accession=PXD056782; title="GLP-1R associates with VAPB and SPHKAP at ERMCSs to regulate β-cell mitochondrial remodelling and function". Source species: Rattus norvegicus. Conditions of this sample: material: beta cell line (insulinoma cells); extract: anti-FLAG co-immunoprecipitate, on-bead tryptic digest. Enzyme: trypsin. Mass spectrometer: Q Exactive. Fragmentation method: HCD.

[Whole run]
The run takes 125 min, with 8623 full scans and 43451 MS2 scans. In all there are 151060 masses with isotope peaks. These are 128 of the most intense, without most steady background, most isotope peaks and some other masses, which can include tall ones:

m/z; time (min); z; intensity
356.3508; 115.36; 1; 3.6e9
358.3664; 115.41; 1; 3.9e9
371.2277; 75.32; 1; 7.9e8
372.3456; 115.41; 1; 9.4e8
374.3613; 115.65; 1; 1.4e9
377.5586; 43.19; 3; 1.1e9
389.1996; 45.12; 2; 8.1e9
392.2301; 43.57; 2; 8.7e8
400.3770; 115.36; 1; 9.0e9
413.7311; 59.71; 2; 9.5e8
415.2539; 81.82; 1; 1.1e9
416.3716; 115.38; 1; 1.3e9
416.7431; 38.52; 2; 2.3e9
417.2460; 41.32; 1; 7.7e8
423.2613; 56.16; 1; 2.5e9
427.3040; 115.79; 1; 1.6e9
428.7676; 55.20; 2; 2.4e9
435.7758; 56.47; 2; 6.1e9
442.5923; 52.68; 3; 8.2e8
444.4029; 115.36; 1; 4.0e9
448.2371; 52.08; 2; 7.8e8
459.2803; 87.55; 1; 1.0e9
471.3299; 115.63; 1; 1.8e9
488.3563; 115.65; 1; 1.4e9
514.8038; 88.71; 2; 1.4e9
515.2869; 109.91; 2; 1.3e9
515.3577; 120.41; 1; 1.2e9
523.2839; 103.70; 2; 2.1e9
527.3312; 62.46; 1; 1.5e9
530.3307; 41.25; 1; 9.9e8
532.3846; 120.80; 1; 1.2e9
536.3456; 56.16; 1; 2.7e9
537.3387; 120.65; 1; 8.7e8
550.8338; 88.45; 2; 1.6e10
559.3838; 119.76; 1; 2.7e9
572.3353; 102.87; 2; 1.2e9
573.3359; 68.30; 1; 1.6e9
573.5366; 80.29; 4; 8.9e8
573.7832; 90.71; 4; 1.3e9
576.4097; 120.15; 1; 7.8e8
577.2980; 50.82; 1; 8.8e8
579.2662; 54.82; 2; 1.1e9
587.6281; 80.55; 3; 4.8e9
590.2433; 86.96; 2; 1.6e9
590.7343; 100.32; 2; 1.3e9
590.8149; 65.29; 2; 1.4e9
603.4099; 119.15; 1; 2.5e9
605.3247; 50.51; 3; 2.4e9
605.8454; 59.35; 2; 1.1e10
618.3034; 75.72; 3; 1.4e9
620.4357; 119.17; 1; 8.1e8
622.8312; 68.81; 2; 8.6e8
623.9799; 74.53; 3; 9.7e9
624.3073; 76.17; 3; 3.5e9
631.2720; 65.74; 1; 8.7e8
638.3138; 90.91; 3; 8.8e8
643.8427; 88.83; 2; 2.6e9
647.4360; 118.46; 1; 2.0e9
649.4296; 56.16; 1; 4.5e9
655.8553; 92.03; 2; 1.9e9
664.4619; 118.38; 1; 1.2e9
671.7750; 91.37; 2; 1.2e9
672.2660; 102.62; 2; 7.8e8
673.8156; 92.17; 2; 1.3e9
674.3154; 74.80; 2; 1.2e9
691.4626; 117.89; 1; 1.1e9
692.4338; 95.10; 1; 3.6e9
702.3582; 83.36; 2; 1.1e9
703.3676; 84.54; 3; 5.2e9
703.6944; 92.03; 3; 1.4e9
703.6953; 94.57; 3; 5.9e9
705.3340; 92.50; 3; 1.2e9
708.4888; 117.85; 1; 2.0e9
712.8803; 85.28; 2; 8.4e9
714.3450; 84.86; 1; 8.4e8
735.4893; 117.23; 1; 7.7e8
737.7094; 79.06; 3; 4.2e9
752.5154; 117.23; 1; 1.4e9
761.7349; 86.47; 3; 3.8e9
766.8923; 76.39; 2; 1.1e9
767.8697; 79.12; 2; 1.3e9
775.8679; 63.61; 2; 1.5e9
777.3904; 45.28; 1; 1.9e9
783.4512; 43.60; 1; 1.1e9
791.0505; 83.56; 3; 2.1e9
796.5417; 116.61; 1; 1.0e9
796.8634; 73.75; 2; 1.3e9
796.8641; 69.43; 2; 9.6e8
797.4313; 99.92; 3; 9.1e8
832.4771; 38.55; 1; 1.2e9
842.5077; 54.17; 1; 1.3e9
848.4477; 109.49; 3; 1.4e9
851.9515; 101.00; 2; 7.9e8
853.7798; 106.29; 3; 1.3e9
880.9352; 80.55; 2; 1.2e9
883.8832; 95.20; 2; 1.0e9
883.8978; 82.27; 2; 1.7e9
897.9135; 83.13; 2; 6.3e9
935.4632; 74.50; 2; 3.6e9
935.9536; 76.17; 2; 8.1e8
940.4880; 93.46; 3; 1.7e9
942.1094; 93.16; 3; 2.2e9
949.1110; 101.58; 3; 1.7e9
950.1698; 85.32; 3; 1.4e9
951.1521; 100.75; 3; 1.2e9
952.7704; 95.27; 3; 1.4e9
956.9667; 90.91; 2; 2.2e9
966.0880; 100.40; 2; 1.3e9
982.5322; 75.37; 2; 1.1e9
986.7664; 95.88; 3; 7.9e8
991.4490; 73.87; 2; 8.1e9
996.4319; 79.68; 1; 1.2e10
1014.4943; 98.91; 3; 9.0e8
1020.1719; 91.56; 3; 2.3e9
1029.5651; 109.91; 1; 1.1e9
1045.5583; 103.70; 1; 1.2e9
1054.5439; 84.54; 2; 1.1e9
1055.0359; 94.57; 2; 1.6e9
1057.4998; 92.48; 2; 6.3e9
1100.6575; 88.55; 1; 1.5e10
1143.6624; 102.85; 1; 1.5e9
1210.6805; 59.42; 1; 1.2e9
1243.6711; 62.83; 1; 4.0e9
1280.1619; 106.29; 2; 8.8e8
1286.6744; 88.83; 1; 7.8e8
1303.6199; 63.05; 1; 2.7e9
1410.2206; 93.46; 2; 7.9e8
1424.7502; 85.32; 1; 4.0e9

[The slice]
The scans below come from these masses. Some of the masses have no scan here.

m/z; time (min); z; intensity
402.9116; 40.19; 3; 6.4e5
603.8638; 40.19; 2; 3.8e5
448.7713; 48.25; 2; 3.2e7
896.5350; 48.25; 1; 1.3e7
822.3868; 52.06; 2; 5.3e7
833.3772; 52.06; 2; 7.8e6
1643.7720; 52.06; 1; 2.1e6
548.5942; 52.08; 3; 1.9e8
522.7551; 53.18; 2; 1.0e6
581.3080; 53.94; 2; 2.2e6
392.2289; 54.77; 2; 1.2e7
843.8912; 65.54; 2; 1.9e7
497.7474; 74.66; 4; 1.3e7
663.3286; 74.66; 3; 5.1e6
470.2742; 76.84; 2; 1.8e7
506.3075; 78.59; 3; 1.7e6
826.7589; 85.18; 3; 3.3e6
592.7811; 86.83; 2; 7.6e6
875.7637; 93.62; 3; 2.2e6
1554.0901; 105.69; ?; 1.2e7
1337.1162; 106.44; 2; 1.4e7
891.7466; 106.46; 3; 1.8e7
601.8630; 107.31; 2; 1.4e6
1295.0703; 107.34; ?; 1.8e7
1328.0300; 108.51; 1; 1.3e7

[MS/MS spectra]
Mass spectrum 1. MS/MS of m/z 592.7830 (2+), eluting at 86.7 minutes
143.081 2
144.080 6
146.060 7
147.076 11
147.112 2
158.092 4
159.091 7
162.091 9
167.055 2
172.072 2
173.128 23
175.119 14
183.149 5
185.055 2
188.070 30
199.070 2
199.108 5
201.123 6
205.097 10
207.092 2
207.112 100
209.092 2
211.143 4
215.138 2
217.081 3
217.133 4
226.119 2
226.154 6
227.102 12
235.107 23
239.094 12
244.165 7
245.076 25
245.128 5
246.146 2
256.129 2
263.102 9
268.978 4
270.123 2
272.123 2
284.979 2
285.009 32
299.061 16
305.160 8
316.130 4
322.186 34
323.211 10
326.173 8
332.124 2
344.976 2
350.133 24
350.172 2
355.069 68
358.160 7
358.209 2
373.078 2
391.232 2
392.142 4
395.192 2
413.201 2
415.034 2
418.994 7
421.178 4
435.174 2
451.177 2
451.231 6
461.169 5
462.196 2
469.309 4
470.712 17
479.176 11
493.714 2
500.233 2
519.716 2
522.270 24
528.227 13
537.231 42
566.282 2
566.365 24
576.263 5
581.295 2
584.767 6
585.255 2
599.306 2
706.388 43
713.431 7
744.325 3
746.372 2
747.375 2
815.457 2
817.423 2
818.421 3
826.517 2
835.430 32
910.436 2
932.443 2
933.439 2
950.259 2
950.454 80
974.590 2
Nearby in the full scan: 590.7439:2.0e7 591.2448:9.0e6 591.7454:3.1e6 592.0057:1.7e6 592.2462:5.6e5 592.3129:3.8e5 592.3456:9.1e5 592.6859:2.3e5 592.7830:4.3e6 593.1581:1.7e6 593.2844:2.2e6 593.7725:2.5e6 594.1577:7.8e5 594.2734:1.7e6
Fragment assignments: 175.119 y1; 322.186 y2; 451.231 y3; 522.270 y4; 706.388 y6; 835.430 y7; 950.454 y8; 235.107 b2; 350.133 b3; 479.176 b4; 158.092 y1-NH3; 305.160 y2-NH3; 817.423 y7-H2O; 932.443 y8-H2O; 933.439 y8-NH3; 332.124 b3-H2O; 461.169 b4-H2O; 207.112 a2; 143.081 int. AA; 217.081 int. DE-CO; 245.076 int. DE; 263.102 int. FD; 272.123 int. AAE; 358.160 int. DEI; 392.142 int. FDE
Possible peptides: {"SFDEIAAEFR": "99%"}

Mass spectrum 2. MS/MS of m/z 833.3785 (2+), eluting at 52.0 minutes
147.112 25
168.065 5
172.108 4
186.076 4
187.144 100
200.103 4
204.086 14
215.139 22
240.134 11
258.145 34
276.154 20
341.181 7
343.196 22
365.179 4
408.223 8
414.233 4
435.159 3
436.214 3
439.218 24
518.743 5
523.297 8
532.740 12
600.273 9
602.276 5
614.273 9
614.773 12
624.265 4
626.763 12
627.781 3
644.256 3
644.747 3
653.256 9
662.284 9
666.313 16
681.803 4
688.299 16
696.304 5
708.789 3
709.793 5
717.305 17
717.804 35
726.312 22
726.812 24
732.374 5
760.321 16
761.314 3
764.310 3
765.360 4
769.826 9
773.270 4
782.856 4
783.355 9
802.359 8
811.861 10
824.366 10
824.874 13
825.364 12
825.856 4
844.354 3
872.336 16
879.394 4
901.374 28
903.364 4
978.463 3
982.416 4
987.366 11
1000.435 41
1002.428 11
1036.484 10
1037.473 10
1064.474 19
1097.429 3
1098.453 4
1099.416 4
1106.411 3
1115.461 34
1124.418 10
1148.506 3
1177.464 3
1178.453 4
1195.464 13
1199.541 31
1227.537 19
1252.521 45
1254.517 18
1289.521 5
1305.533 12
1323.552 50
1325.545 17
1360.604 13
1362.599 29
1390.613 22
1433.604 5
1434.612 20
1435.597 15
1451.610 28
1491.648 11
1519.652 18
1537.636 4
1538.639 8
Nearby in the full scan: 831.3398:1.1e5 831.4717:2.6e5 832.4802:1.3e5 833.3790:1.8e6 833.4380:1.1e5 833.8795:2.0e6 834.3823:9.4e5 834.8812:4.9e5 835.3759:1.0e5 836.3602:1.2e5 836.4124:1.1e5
Fragment assignments: 147.112 y1; 276.154 y2; 439.218 y3; 602.276 y4; 879.394 y7; 978.463 y8; 1115.461 y9; 1252.521 y10; 626.763 y10^2; 1323.552 y11; 662.284 y11^2; 1451.610 y12; 726.312 y12^2; 782.856 y13^2; 215.139 b2; 343.196 b3; 414.233 b4; 688.299 b6; 1064.474 b10; 532.740 b10^2; 1227.537 b11; 614.273 b11^2; 1390.613 b12; 1519.652 b13; 760.321 b13^2; 258.145 y2-H2O; 1305.533 y11-H2O; 1433.604 y12-H2O; 717.305 y12-H2O^2; 717.804 y12-NH3^2; 187.144 a2; 1036.484 a10; 1199.541 a11; 1362.599 a12; 1491.648 a13; 824.366 precursor-H2O^2; 172.108 int. QA-CO; 200.103 int. QA; 614.773 b11^2 M+1; 726.812 y12^2 M+1; 824.874 precursor-H2O^2 M+1
Possible peptides: {"TIQAHDVGGYYYEK plus a sodium ion in place of a proton (+21.982 Da), site not determined": "90%"}

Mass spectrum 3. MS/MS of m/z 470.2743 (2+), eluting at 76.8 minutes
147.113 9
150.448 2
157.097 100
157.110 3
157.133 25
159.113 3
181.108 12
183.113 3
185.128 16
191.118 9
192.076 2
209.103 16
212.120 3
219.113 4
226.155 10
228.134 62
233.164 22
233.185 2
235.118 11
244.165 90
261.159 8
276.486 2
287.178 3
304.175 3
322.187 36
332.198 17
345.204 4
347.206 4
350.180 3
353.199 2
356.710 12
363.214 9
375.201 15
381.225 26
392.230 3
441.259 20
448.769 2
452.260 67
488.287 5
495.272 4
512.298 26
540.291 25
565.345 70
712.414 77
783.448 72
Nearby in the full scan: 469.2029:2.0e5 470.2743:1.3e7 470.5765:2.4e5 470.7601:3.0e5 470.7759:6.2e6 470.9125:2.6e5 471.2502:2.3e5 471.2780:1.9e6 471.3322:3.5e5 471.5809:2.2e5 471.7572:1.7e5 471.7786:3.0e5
Fragment assignments: 147.113 y1; 244.165 y2; 381.225 y3; 452.260 y4; 565.345 y5; 712.414 y6; 356.710 y6^2; 783.448 y7; 392.230 y7^2; 157.097 b1; 228.134 b2; 375.201 b3; 488.287 b4; 226.155 y2-H2O; 363.214 y3-H2O; 347.206 a3; 157.133 int. IA-CO; 181.108 int. AH-CO; 185.128 int. IA; 191.118 int. AF-CO; 209.103 int. AH; 219.113 int. AF; 233.164 int. FI-CO; 235.118 int. HP; 261.159 int. FI; 322.187 int. IAH; 332.198 int. AFI
Possible peptides: {"[Carbamyl]-LAFIAHPK": "90%"}

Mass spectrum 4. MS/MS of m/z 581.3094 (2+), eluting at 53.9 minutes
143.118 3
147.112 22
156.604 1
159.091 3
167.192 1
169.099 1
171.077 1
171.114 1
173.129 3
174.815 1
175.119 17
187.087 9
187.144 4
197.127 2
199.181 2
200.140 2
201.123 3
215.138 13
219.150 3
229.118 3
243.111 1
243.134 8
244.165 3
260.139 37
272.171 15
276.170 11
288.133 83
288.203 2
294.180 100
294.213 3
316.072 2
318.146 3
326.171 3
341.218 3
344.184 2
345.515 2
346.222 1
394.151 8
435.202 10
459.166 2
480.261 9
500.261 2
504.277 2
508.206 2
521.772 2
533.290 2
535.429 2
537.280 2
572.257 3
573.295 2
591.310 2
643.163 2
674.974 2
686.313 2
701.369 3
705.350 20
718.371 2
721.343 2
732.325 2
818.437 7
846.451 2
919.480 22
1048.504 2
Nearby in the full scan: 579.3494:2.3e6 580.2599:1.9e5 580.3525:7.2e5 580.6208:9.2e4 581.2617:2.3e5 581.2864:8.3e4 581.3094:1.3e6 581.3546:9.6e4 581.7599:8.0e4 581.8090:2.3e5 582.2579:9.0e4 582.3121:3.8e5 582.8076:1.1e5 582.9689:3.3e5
Fragment assignments: 175.119 y1; 504.277 y4; 591.310 y5; 705.350 y6; 818.437 y7; 919.480 y8; 243.134 b2; 344.184 b3; 573.295 y5-H2O; 326.171 b3-H2O; 215.138 a2
Possible peptides: {"LETINSSIER": "95%"}

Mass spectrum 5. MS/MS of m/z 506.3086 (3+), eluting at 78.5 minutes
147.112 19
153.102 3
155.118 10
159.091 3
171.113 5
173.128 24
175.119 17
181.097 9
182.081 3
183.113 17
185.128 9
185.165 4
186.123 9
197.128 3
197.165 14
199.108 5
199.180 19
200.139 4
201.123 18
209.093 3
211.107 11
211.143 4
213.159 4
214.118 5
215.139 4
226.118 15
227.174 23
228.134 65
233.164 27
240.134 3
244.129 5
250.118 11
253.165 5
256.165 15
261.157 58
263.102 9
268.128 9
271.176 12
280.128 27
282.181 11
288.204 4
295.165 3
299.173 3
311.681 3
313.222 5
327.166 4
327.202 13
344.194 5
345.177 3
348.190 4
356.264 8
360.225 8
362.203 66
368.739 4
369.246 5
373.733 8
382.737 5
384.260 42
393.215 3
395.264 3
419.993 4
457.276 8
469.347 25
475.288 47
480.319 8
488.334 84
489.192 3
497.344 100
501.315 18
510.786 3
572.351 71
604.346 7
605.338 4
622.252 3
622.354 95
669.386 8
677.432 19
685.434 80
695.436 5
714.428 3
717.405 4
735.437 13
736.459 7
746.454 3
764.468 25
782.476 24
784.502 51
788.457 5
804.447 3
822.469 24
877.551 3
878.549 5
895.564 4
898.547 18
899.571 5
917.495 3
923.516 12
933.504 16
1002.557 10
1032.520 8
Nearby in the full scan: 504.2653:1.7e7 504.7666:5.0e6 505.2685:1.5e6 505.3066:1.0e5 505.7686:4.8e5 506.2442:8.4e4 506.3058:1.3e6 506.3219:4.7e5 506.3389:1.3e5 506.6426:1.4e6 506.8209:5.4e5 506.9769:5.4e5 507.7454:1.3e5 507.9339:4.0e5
Fragment assignments: 147.112 y1; 261.157 y2; 362.203 y3; 475.288 y4; 622.354 y5; 311.681 y5^2; 735.437 y6; 822.469 y7; 923.516 y8; 510.786 y9^2; 200.139 b2; 271.176 b3; 384.260 b4; 497.344 b5; 695.436 b7; 782.476 b8; 895.564 b9; 244.129 y2-NH3; 344.194 y3-H2O; 345.177 y3-NH3; 457.276 y4-H2O; 604.346 y5-H2O; 1002.557 y9-H2O; 183.113 b2-NH3; 253.165 b3-H2O; 480.319 b5-NH3; 677.432 b7-H2O; 764.468 b8-H2O; 382.737 b8-H2O^2; 877.551 b9-H2O; 356.264 a4; 469.347 a5; 171.113 int. PT-CO; 173.128 int. SI-CO; 181.097 int. PT-H2O; 185.128 int. AI; 197.128 int. LT-H2O; 199.108 int. PT; 199.180 int. IL-CO; 201.123 int. SI; 211.143 int. LP; 215.139 int. LT; 227.174 int. IL; 256.165 int. AAI; 348.190 int. SIF; 369.246 int. AAIL; 395.264 int. AILP
Possible peptides: {"KAAILPTSIFLTNK": "99%"}

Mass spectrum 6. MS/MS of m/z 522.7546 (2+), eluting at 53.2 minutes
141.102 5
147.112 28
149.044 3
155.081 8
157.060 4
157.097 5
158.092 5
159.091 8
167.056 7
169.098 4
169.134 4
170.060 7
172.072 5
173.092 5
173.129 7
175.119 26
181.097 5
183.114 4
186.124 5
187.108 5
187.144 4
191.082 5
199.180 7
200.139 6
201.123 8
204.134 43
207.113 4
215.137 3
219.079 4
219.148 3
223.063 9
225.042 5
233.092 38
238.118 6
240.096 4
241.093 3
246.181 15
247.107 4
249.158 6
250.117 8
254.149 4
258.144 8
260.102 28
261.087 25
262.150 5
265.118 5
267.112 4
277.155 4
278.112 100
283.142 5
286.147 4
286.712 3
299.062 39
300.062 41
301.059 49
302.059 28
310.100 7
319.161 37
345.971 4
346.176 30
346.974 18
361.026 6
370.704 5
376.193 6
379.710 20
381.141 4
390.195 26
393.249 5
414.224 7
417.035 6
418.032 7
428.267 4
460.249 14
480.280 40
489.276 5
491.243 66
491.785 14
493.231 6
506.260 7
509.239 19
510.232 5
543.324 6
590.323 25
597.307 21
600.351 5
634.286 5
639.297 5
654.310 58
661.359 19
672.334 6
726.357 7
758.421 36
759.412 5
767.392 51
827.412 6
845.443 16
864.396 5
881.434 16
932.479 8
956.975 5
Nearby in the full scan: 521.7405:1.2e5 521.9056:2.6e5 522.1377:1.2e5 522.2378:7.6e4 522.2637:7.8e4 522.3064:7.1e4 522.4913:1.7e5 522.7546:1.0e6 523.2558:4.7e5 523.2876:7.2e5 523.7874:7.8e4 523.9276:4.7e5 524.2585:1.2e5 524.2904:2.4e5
Fragment assignments: 147.112 y1; 204.134 y2; 319.161 y3; 390.195 y4; 491.243 y5; 654.310 y6; 767.392 y7; 881.434 y8; 278.112 b2; 186.124 y2-H2O; 187.108 y2-NH3; 260.102 b2-H2O; 261.087 b2-NH3; 250.117 a2
Possible peptides: {"YNLYTADGK": "99%"}

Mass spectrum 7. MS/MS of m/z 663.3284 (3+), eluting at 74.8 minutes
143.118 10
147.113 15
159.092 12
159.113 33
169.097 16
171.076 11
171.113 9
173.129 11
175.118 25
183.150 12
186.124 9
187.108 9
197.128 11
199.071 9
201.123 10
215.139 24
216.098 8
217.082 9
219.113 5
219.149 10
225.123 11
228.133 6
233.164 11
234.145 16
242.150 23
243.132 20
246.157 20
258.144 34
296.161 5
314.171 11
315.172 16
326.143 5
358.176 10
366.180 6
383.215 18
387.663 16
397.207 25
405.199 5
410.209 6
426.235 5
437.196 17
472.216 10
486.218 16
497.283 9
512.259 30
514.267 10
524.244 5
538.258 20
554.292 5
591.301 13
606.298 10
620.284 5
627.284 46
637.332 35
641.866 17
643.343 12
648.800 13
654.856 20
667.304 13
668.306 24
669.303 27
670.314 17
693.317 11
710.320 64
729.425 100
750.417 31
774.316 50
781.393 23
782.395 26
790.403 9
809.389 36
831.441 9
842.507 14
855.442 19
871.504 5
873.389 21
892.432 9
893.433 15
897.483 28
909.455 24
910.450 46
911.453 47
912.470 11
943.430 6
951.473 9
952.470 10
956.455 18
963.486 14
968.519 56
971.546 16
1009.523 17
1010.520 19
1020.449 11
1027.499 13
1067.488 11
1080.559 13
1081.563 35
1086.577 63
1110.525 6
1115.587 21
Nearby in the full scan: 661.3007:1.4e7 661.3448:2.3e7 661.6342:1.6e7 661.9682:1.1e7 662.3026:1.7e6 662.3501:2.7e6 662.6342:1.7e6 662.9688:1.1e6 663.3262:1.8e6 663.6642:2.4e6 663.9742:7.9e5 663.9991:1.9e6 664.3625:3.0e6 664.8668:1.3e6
Fragment assignments: 175.118 y1; 246.157 y2; 383.215 y3; 512.259 y4; 627.284 y5; 774.316 y6; 387.663 y6^2; 873.389 y7; 437.196 y7^2; 1020.449 y8; 171.113 b2; 538.258 b5; 637.332 b6; 750.417 b7; 897.483 b8; 968.519 b9; 1115.587 b10; 710.320 y6-CH4SO; 809.389 y7-CH4SO; 405.199 y7-CH4SO^2; 956.455 y8-CH4SO; 1027.499 y9-CH4SO; 143.118 a2; 366.180 int. FAF
Possible peptides: {"LGTHEVIFAFVM[Oxidation]DEHAR": "99%"}

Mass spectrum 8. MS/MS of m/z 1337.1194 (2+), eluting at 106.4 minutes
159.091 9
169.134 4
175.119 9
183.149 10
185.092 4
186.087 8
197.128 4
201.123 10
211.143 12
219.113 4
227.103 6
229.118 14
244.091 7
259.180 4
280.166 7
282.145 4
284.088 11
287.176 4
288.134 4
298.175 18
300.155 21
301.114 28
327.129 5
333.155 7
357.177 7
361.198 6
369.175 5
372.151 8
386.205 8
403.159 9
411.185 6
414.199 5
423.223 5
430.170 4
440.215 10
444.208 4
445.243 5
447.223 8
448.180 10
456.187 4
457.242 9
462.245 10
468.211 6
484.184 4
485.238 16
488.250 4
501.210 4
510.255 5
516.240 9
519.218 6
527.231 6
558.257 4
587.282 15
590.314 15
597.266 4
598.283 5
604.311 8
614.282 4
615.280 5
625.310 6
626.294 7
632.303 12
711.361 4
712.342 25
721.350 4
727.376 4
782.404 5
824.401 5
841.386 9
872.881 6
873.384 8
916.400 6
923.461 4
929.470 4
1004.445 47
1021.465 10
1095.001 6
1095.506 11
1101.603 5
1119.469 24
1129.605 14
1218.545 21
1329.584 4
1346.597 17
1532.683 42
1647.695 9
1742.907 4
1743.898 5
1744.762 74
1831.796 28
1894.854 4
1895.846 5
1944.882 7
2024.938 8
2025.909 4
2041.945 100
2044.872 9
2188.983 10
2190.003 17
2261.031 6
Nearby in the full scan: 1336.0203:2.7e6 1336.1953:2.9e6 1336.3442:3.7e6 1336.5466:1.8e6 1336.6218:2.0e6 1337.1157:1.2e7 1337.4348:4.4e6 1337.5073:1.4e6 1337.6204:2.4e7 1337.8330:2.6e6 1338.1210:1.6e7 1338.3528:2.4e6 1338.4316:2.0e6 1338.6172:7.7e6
Fragment assignments: 175.119 y1; 361.198 y2; 462.245 y3; 625.310 y4; 712.342 y5; 841.386 y6; 1004.445 y7; 1119.469 y8; 1218.545 y9; 1346.597 y10; 1532.683 y11; 1647.695 y12; 1744.762 y13; 872.881 y13^2; 1831.796 y14; 916.400 y14^2; 1944.882 y15; 2041.945 y16; 1021.465 y16^2; 2188.983 y17; 1095.001 y17^2; 186.087 b2; 301.114 b3; 414.199 b4; 485.238 b5; 632.303 b6; 929.470 b9; 1329.584 y10-NH3; 284.088 b3-NH3; 468.211 b5-NH3; 615.280 b6-NH3; 386.205 a4; 457.242 a5; 604.311 a6; 183.149 int. PL-CO; 185.092 int. SP; 201.123 int. LS; 211.143 int. PL; 219.113 int. AF; 229.118 int. DL; 244.091 int. QD; 280.166 int. PLS-H2O; 288.134 int. TW; 298.175 int. PLS; 300.155 int. DLA; 357.177 int. QDL; 430.170 int. DWQ; 445.243 int. FPLS; 447.223 int. DLAF; 510.255 int. PLSPD; 626.294 int. PDWQV; 159.091 W immonium; 873.384 y13^2 M+1; 1095.506 y17^2 M+1; 2190.003 y17 M+1
Possible peptides: {"GQDLAFPLSPDWQVDYESYTWR": "99%"}

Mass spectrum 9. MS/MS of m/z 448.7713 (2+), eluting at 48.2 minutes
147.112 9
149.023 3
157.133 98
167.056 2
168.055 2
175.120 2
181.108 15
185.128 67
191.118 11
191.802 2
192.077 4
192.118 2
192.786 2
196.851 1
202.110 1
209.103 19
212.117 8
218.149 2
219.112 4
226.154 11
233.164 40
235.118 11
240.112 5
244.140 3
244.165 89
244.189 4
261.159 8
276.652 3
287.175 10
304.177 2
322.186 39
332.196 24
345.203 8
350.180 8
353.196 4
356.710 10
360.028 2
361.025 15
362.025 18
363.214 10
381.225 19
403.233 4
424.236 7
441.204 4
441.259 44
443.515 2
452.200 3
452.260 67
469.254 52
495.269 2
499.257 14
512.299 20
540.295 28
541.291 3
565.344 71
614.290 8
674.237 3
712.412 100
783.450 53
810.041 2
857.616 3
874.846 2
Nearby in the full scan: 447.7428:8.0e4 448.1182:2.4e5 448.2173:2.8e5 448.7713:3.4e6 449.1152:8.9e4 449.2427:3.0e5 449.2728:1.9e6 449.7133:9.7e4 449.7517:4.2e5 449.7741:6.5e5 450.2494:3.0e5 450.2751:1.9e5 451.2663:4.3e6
Relative to scan 3, the neutral mass is about 43.01 Da lighter. Recurring here: that scan's y1, y2, y3, y4, y5, y6, y6^2 and y7. Moved by the same mass: that scan's b2 to 185.128, b3 to 332.196.
Fragment assignments: 147.112 y1; 244.165 y2; 381.225 y3; 452.260 y4; 565.344 y5; 712.412 y6; 356.710 y6^2; 783.450 y7; 185.128 b2; 332.196 b3; 226.154 y2-H2O; 363.214 y3-H2O; 157.133 a2; 181.108 int. AH-CO; 191.118 int. AF-CO; 209.103 int. AH; 219.112 int. AF; 233.164 int. FI-CO; 235.118 int. HP; 261.159 int. FI; 322.186 int. IAH; 403.233 int. AFIA; 469.254 int. FIAH
Possible peptides: {"LAFIAHPK": "99%"}

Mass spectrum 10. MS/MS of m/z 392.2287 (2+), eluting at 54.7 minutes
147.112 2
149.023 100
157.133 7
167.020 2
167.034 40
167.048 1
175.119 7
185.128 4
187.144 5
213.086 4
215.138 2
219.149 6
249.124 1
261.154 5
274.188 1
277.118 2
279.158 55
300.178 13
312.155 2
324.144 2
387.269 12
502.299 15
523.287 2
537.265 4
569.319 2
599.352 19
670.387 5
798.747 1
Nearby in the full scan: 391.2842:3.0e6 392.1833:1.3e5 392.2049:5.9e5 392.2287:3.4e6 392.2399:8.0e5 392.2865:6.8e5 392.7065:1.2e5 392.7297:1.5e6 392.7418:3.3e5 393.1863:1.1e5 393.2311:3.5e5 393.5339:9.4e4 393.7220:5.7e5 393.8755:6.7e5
Fragment assignments: nothing assigned
Possible peptides: not identified

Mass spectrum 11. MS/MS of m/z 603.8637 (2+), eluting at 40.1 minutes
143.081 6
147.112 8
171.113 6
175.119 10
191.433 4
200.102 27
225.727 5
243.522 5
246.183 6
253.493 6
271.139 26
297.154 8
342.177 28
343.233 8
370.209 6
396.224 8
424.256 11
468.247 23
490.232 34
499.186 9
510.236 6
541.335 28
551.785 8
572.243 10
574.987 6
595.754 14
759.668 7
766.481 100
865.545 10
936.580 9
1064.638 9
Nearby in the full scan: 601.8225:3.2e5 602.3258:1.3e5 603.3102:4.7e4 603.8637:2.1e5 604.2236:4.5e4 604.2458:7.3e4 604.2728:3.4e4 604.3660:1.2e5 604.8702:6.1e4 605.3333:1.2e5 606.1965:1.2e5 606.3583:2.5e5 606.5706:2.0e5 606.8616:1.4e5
Fragment assignments: 147.112 y1; 246.183 y2; 343.233 y3; 541.335 y5; 766.481 y7; 865.545 y8; 936.580 y9; 1064.638 y11; 143.081 b2; 200.102 b3; 271.139 b4; 342.177 b5; 171.113 int. AV; 424.256 int. PKPT
Possible peptides: {"AAGAAVPKPTPVK": "99%"}

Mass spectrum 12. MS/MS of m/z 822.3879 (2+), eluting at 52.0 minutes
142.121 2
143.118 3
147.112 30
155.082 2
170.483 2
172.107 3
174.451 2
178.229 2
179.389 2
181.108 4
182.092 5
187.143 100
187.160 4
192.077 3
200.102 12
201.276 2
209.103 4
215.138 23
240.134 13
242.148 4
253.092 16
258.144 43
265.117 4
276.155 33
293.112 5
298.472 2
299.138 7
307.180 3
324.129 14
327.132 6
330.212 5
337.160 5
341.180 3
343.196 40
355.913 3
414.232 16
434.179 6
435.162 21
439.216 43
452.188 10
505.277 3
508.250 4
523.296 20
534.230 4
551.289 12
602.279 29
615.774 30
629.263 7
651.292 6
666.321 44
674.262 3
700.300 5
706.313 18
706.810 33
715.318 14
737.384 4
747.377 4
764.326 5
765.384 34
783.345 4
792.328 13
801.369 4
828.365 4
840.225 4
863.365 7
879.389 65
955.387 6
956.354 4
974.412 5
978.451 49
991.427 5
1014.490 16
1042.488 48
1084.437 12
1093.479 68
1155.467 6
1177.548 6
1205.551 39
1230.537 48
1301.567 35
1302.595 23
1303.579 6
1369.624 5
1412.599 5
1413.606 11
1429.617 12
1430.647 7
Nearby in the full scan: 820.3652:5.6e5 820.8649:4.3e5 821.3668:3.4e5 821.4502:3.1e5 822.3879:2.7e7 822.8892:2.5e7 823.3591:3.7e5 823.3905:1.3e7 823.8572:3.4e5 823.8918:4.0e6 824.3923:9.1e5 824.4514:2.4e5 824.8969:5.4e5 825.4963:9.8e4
Relative to scan 2, this peptide measures about 21.98 Da lighter. The peaks in common include scan 2's b3, b4, y1, y2, y3, y4, y7 and y8. Shifted by that mass: scan 2's b6 to 666.321, b10 to 1042.488, b11 to 1205.551, y9 to 1093.479, y10 to 1230.537.
Fragment assignments: 147.112 y1; 276.155 y2; 439.216 y3; 602.279 y4; 879.389 y7; 978.451 y8; 1093.479 y9; 1230.537 y10; 615.774 y10^2; 1301.567 y11; 651.292 y11^2; 1429.617 y12; 715.318 y12^2; 215.138 b2; 343.196 b3; 414.232 b4; 551.289 b5; 666.321 b6; 765.384 b7; 1042.488 b10; 1205.551 b11; 258.144 y2-H2O; 1412.599 y12-NH3; 706.313 y12-H2O^2; 706.810 y12-NH3^2; 747.377 b7-H2O; 187.143 a2; 523.296 a5; 1014.490 a10; 172.107 int. QA-CO; 181.108 int. AH-CO; 200.102 int. QA; 209.103 int. AH; 242.148 int. IQ; 253.092 int. HD; 265.117 int. YE-CO; 293.112 int. YE; 299.138 int. YY-CO; 324.129 int. AHD; 327.132 int. YY; 337.160 int. QAH; 452.188 int. QAHD
Possible peptides: {"TIQAHDVGGYYYEK": "99%"}

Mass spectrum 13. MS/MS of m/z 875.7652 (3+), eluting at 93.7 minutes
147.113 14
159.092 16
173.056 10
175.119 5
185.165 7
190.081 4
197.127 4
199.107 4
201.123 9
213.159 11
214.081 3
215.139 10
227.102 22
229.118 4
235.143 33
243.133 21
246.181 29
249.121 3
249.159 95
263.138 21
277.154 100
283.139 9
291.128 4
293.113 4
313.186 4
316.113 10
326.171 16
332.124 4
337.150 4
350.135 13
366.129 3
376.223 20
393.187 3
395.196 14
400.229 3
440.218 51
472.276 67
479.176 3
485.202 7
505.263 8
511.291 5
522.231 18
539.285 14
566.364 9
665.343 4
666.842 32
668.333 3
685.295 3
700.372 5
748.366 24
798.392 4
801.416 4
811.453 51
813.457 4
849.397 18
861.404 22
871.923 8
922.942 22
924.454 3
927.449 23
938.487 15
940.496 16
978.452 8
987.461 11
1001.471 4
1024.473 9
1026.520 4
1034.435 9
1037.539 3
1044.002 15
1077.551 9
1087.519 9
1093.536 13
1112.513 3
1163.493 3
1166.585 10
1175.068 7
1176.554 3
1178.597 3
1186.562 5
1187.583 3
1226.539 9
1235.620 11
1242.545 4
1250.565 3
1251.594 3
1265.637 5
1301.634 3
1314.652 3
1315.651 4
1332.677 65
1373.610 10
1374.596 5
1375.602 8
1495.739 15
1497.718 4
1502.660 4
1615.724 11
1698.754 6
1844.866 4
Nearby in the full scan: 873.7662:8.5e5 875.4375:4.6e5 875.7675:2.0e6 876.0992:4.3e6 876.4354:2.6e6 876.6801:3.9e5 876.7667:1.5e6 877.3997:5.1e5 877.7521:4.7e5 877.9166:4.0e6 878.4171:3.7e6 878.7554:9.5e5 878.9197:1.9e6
Fragment assignments: 147.113 y1; 246.181 y2; 472.276 y4; 811.453 y7; 940.496 y8; 1077.551 y9; 1178.597 y10; 1235.620 y11; 1332.677 y12; 666.842 y12^2; 1495.739 y13; 748.366 y13^2; 849.397 y15^2; 1844.866 y16; 922.942 y16^2; 987.461 y17^2; 1044.002 y18^2; 1093.536 y19^2; 1175.068 y20^2; 277.154 b2; 440.218 b3; 539.285 b4; 1315.651 y12-NH3; 978.452 y17-H2O^2; 249.159 a2; 511.291 a4; 185.165 int. VL-CO; 199.107 int. EP-CO; 201.123 int. EV-CO; 213.159 int. VL; 215.139 int. LE-CO; 227.102 int. EP; 229.118 int. EV; 235.143 int. YV-CO; 243.133 int. LE; 263.138 int. YV; 326.171 int. PEV; 332.124 int. FSD-H2O; 350.135 int. FSD; 366.129 int. SDY; 376.223 int. LYV; 393.187 int. PGTH; 479.176 int. EFSD; 505.263 int. YVLE; 522.231 int. PGTHE
Possible peptides: {"YLYVLEFSDYPGTHEPLEPEVK": "99%"}

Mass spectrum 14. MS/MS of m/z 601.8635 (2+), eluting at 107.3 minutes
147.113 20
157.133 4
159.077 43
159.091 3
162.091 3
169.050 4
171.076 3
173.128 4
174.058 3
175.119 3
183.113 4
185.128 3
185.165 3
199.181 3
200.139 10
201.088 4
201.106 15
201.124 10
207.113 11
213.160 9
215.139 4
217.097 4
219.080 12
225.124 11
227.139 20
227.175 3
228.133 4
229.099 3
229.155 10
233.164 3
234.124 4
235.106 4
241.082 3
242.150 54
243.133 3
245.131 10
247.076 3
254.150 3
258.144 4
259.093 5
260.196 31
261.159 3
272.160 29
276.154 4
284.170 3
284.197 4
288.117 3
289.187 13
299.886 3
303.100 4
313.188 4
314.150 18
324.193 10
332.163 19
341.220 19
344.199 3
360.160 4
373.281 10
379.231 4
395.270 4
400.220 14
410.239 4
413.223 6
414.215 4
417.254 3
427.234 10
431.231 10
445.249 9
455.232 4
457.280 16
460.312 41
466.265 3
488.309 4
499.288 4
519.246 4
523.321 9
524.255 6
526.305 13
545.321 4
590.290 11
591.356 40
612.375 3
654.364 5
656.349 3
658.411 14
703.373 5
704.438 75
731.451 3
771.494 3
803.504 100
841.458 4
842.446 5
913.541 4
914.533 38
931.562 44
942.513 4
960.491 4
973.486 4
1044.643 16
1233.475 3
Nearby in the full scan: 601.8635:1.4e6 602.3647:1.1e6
Fragment assignments: 147.113 y1; 260.196 y2; 373.281 y3; 460.312 y4; 591.356 y5; 704.438 y6; 803.504 y7; 931.562 y8; 1044.643 y9; 159.077 b2; 272.160 b3; 400.220 b4; 499.288 b5; 612.375 b6; 914.533 y8-NH3; 457.280 y8-H2O^2; 254.150 b3-H2O; 157.133 int. AL-CO; 173.128 int. SI-CO; 183.113 int. SI-H2O; 185.128 int. AL; 185.165 int. VL-CO; 199.181 int. IL-CO; 200.139 int. QV-CO; 201.124 int. SI; 213.160 int. VL; 219.080 int. MS; 227.175 int. IL; 228.133 int. QV; 242.150 int. LQ; 245.131 int. LM; 313.188 int. ALQ; 332.163 int. LMS; 341.220 int. LQV; 344.199 int. VLM; 431.231 int. VLMS; 445.249 int. LMSI
Possible peptides: {"SALQVLMSILK": "99%"}

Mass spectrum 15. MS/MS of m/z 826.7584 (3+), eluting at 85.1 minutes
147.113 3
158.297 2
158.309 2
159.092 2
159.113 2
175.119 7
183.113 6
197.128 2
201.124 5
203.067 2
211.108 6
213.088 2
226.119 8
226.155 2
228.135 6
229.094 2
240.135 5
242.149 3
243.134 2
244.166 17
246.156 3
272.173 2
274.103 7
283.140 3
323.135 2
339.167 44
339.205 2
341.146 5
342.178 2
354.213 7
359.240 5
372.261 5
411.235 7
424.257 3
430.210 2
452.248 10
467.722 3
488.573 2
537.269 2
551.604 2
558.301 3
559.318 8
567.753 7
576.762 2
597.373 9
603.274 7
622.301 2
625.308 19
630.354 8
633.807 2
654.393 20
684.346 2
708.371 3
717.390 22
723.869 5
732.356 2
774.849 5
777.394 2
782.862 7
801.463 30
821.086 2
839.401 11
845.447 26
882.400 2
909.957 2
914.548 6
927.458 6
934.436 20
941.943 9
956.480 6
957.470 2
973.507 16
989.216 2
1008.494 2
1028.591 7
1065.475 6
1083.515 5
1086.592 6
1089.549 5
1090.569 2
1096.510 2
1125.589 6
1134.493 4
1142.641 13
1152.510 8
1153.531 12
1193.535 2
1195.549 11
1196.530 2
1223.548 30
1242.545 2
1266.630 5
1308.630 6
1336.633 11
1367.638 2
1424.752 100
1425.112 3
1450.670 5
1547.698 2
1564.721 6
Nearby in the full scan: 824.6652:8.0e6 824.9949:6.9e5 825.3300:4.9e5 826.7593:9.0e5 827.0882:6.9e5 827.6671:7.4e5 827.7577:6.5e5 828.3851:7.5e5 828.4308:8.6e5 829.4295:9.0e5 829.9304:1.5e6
Fragment assignments: 147.113 y1; 244.166 y2; 372.261 y3; 597.373 y5; 654.393 y6; 801.463 y7; 914.548 y8; 1028.591 y9; 1142.641 y10; 213.088 b2; 341.146 b3; 625.308 b5; 934.436 b8; 467.722 b8^2; 1065.475 b9; 1152.510 b10; 576.762 b10^2; 1223.548 b11; 1336.633 b12; 1450.670 b13; 1564.721 b14; 782.862 b14^2; 839.401 b15^2; 226.155 y2-H2O; 242.149 y4-NH3^2; 323.135 b3-H2O; 1134.493 b10-H2O; 567.753 b10-H2O^2; 603.274 b11-H2O^2; 1547.698 b14-NH3; 1195.549 a11; 1308.630 a12; 821.086 precursor-NH3^3; 283.140 int. GPQ; 342.178 int. LNN; 354.213 int. PQK; 411.235 int. GPQK; 430.210 int. FGPQ
Possible peptides: {"[Gln->pyro-Glu]-QTQQRPPDMSALNNLFGPQKPK": "99%"}

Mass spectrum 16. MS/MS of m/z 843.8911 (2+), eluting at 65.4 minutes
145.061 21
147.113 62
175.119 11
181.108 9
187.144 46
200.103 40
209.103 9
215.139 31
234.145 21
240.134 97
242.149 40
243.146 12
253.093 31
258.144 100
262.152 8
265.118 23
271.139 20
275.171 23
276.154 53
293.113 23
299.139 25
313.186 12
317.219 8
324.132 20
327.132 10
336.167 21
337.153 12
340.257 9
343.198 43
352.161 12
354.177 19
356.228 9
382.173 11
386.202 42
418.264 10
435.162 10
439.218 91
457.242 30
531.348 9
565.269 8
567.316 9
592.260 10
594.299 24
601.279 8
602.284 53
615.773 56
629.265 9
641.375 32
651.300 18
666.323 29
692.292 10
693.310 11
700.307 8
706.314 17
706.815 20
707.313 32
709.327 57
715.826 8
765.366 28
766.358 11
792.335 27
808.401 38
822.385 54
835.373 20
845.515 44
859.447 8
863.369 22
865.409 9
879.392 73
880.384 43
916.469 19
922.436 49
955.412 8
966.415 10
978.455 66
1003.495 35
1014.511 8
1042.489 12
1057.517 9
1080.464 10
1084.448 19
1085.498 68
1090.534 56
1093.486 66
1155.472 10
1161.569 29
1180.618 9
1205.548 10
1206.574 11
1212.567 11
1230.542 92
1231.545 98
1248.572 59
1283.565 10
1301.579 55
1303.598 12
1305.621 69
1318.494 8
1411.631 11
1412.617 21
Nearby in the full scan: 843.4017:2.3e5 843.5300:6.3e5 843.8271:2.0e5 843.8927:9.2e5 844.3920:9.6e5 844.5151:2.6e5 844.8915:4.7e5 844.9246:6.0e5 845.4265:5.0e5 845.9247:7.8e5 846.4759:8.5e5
Relative to scan 12, this peptide measures about 43.01 Da heavier. Recurring here: scan 12's y4, y7, y8, y9, y10, y10^2, y11 and y11^2. Shifted by that mass: that scan's b2 to 258.144, b3 to 386.202, b4 to 457.242, b5 to 594.299, b6 to 709.327.
Fragment assignments: 147.113 y1; 276.154 y2; 439.218 y3; 602.284 y4; 879.392 y7; 978.455 y8; 1093.486 y9; 1230.542 y10; 615.773 y10^2; 1301.579 y11; 651.300 y11^2; 145.061 b1; 258.144 b2; 386.202 b3; 457.242 b4; 594.299 b5; 709.327 b6; 808.401 b7; 865.409 b8; 922.436 b9; 1085.498 b10; 1248.572 b11; 1411.631 b12; 706.314 b12^2; 1283.565 y11-H2O; 1412.617 y12-NH3; 706.815 y12-NH3^2; 240.134 b2-H2O; 692.292 b6-NH3; 1231.545 b11-NH3; 835.373 precursor-NH3^2; 181.108 int. AH-CO; 200.103 int. QA; 209.103 int. AH; 242.149 int. IQ; 253.093 int. HD; 265.118 int. YE-CO; 293.113 int. YE; 299.139 int. YY-CO; 313.186 int. IQA; 324.132 int. AHD; 327.132 int. YY; 352.161 int. HDV; 707.313 y12-NH3^2 M+1
Possible peptides: {"[Carbamyl]-TIQAHDVGGYYYEK": "85%"}

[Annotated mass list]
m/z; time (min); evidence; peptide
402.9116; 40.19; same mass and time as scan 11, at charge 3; AAGAAVPKPTPVK
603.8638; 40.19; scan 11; AAGAAVPKPTPVK
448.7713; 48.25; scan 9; LAFIAHPK
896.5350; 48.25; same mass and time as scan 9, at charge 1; LAFIAHPK
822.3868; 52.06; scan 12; TIQAHDVGGYYYEK
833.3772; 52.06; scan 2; TIQAHDVGGYYYEK + a sodium ion in place of a proton (+21.982 Da) (site open)
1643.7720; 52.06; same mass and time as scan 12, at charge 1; TIQAHDVGGYYYEK
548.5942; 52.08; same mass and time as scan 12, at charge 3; TIQAHDVGGYYYEK
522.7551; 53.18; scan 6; YNLYTADGK
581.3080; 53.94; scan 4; LETINSSIER
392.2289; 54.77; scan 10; no label
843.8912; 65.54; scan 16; [Carbamyl]-TIQAHDVGGYYYEK
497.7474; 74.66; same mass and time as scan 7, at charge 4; LGTHEVIFAFVM[Oxidation]DEHAR
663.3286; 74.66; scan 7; LGTHEVIFAFVM[Oxidation]DEHAR
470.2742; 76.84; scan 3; [Carbamyl]-LAFIAHPK
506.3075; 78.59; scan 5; KAAILPTSIFLTNK
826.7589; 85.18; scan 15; [Gln->pyro-Glu]-QTQQRPPDMSALNNLFGPQKPK
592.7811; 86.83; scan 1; SFDEIAAEFR
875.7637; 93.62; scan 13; YLYVLEFSDYPGTHEPLEPEVK
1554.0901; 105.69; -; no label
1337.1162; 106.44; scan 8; GQDLAFPLSPDWQVDYESYTWR
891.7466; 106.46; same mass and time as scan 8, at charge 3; GQDLAFPLSPDWQVDYESYTWR
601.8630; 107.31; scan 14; SALQVLMSILK
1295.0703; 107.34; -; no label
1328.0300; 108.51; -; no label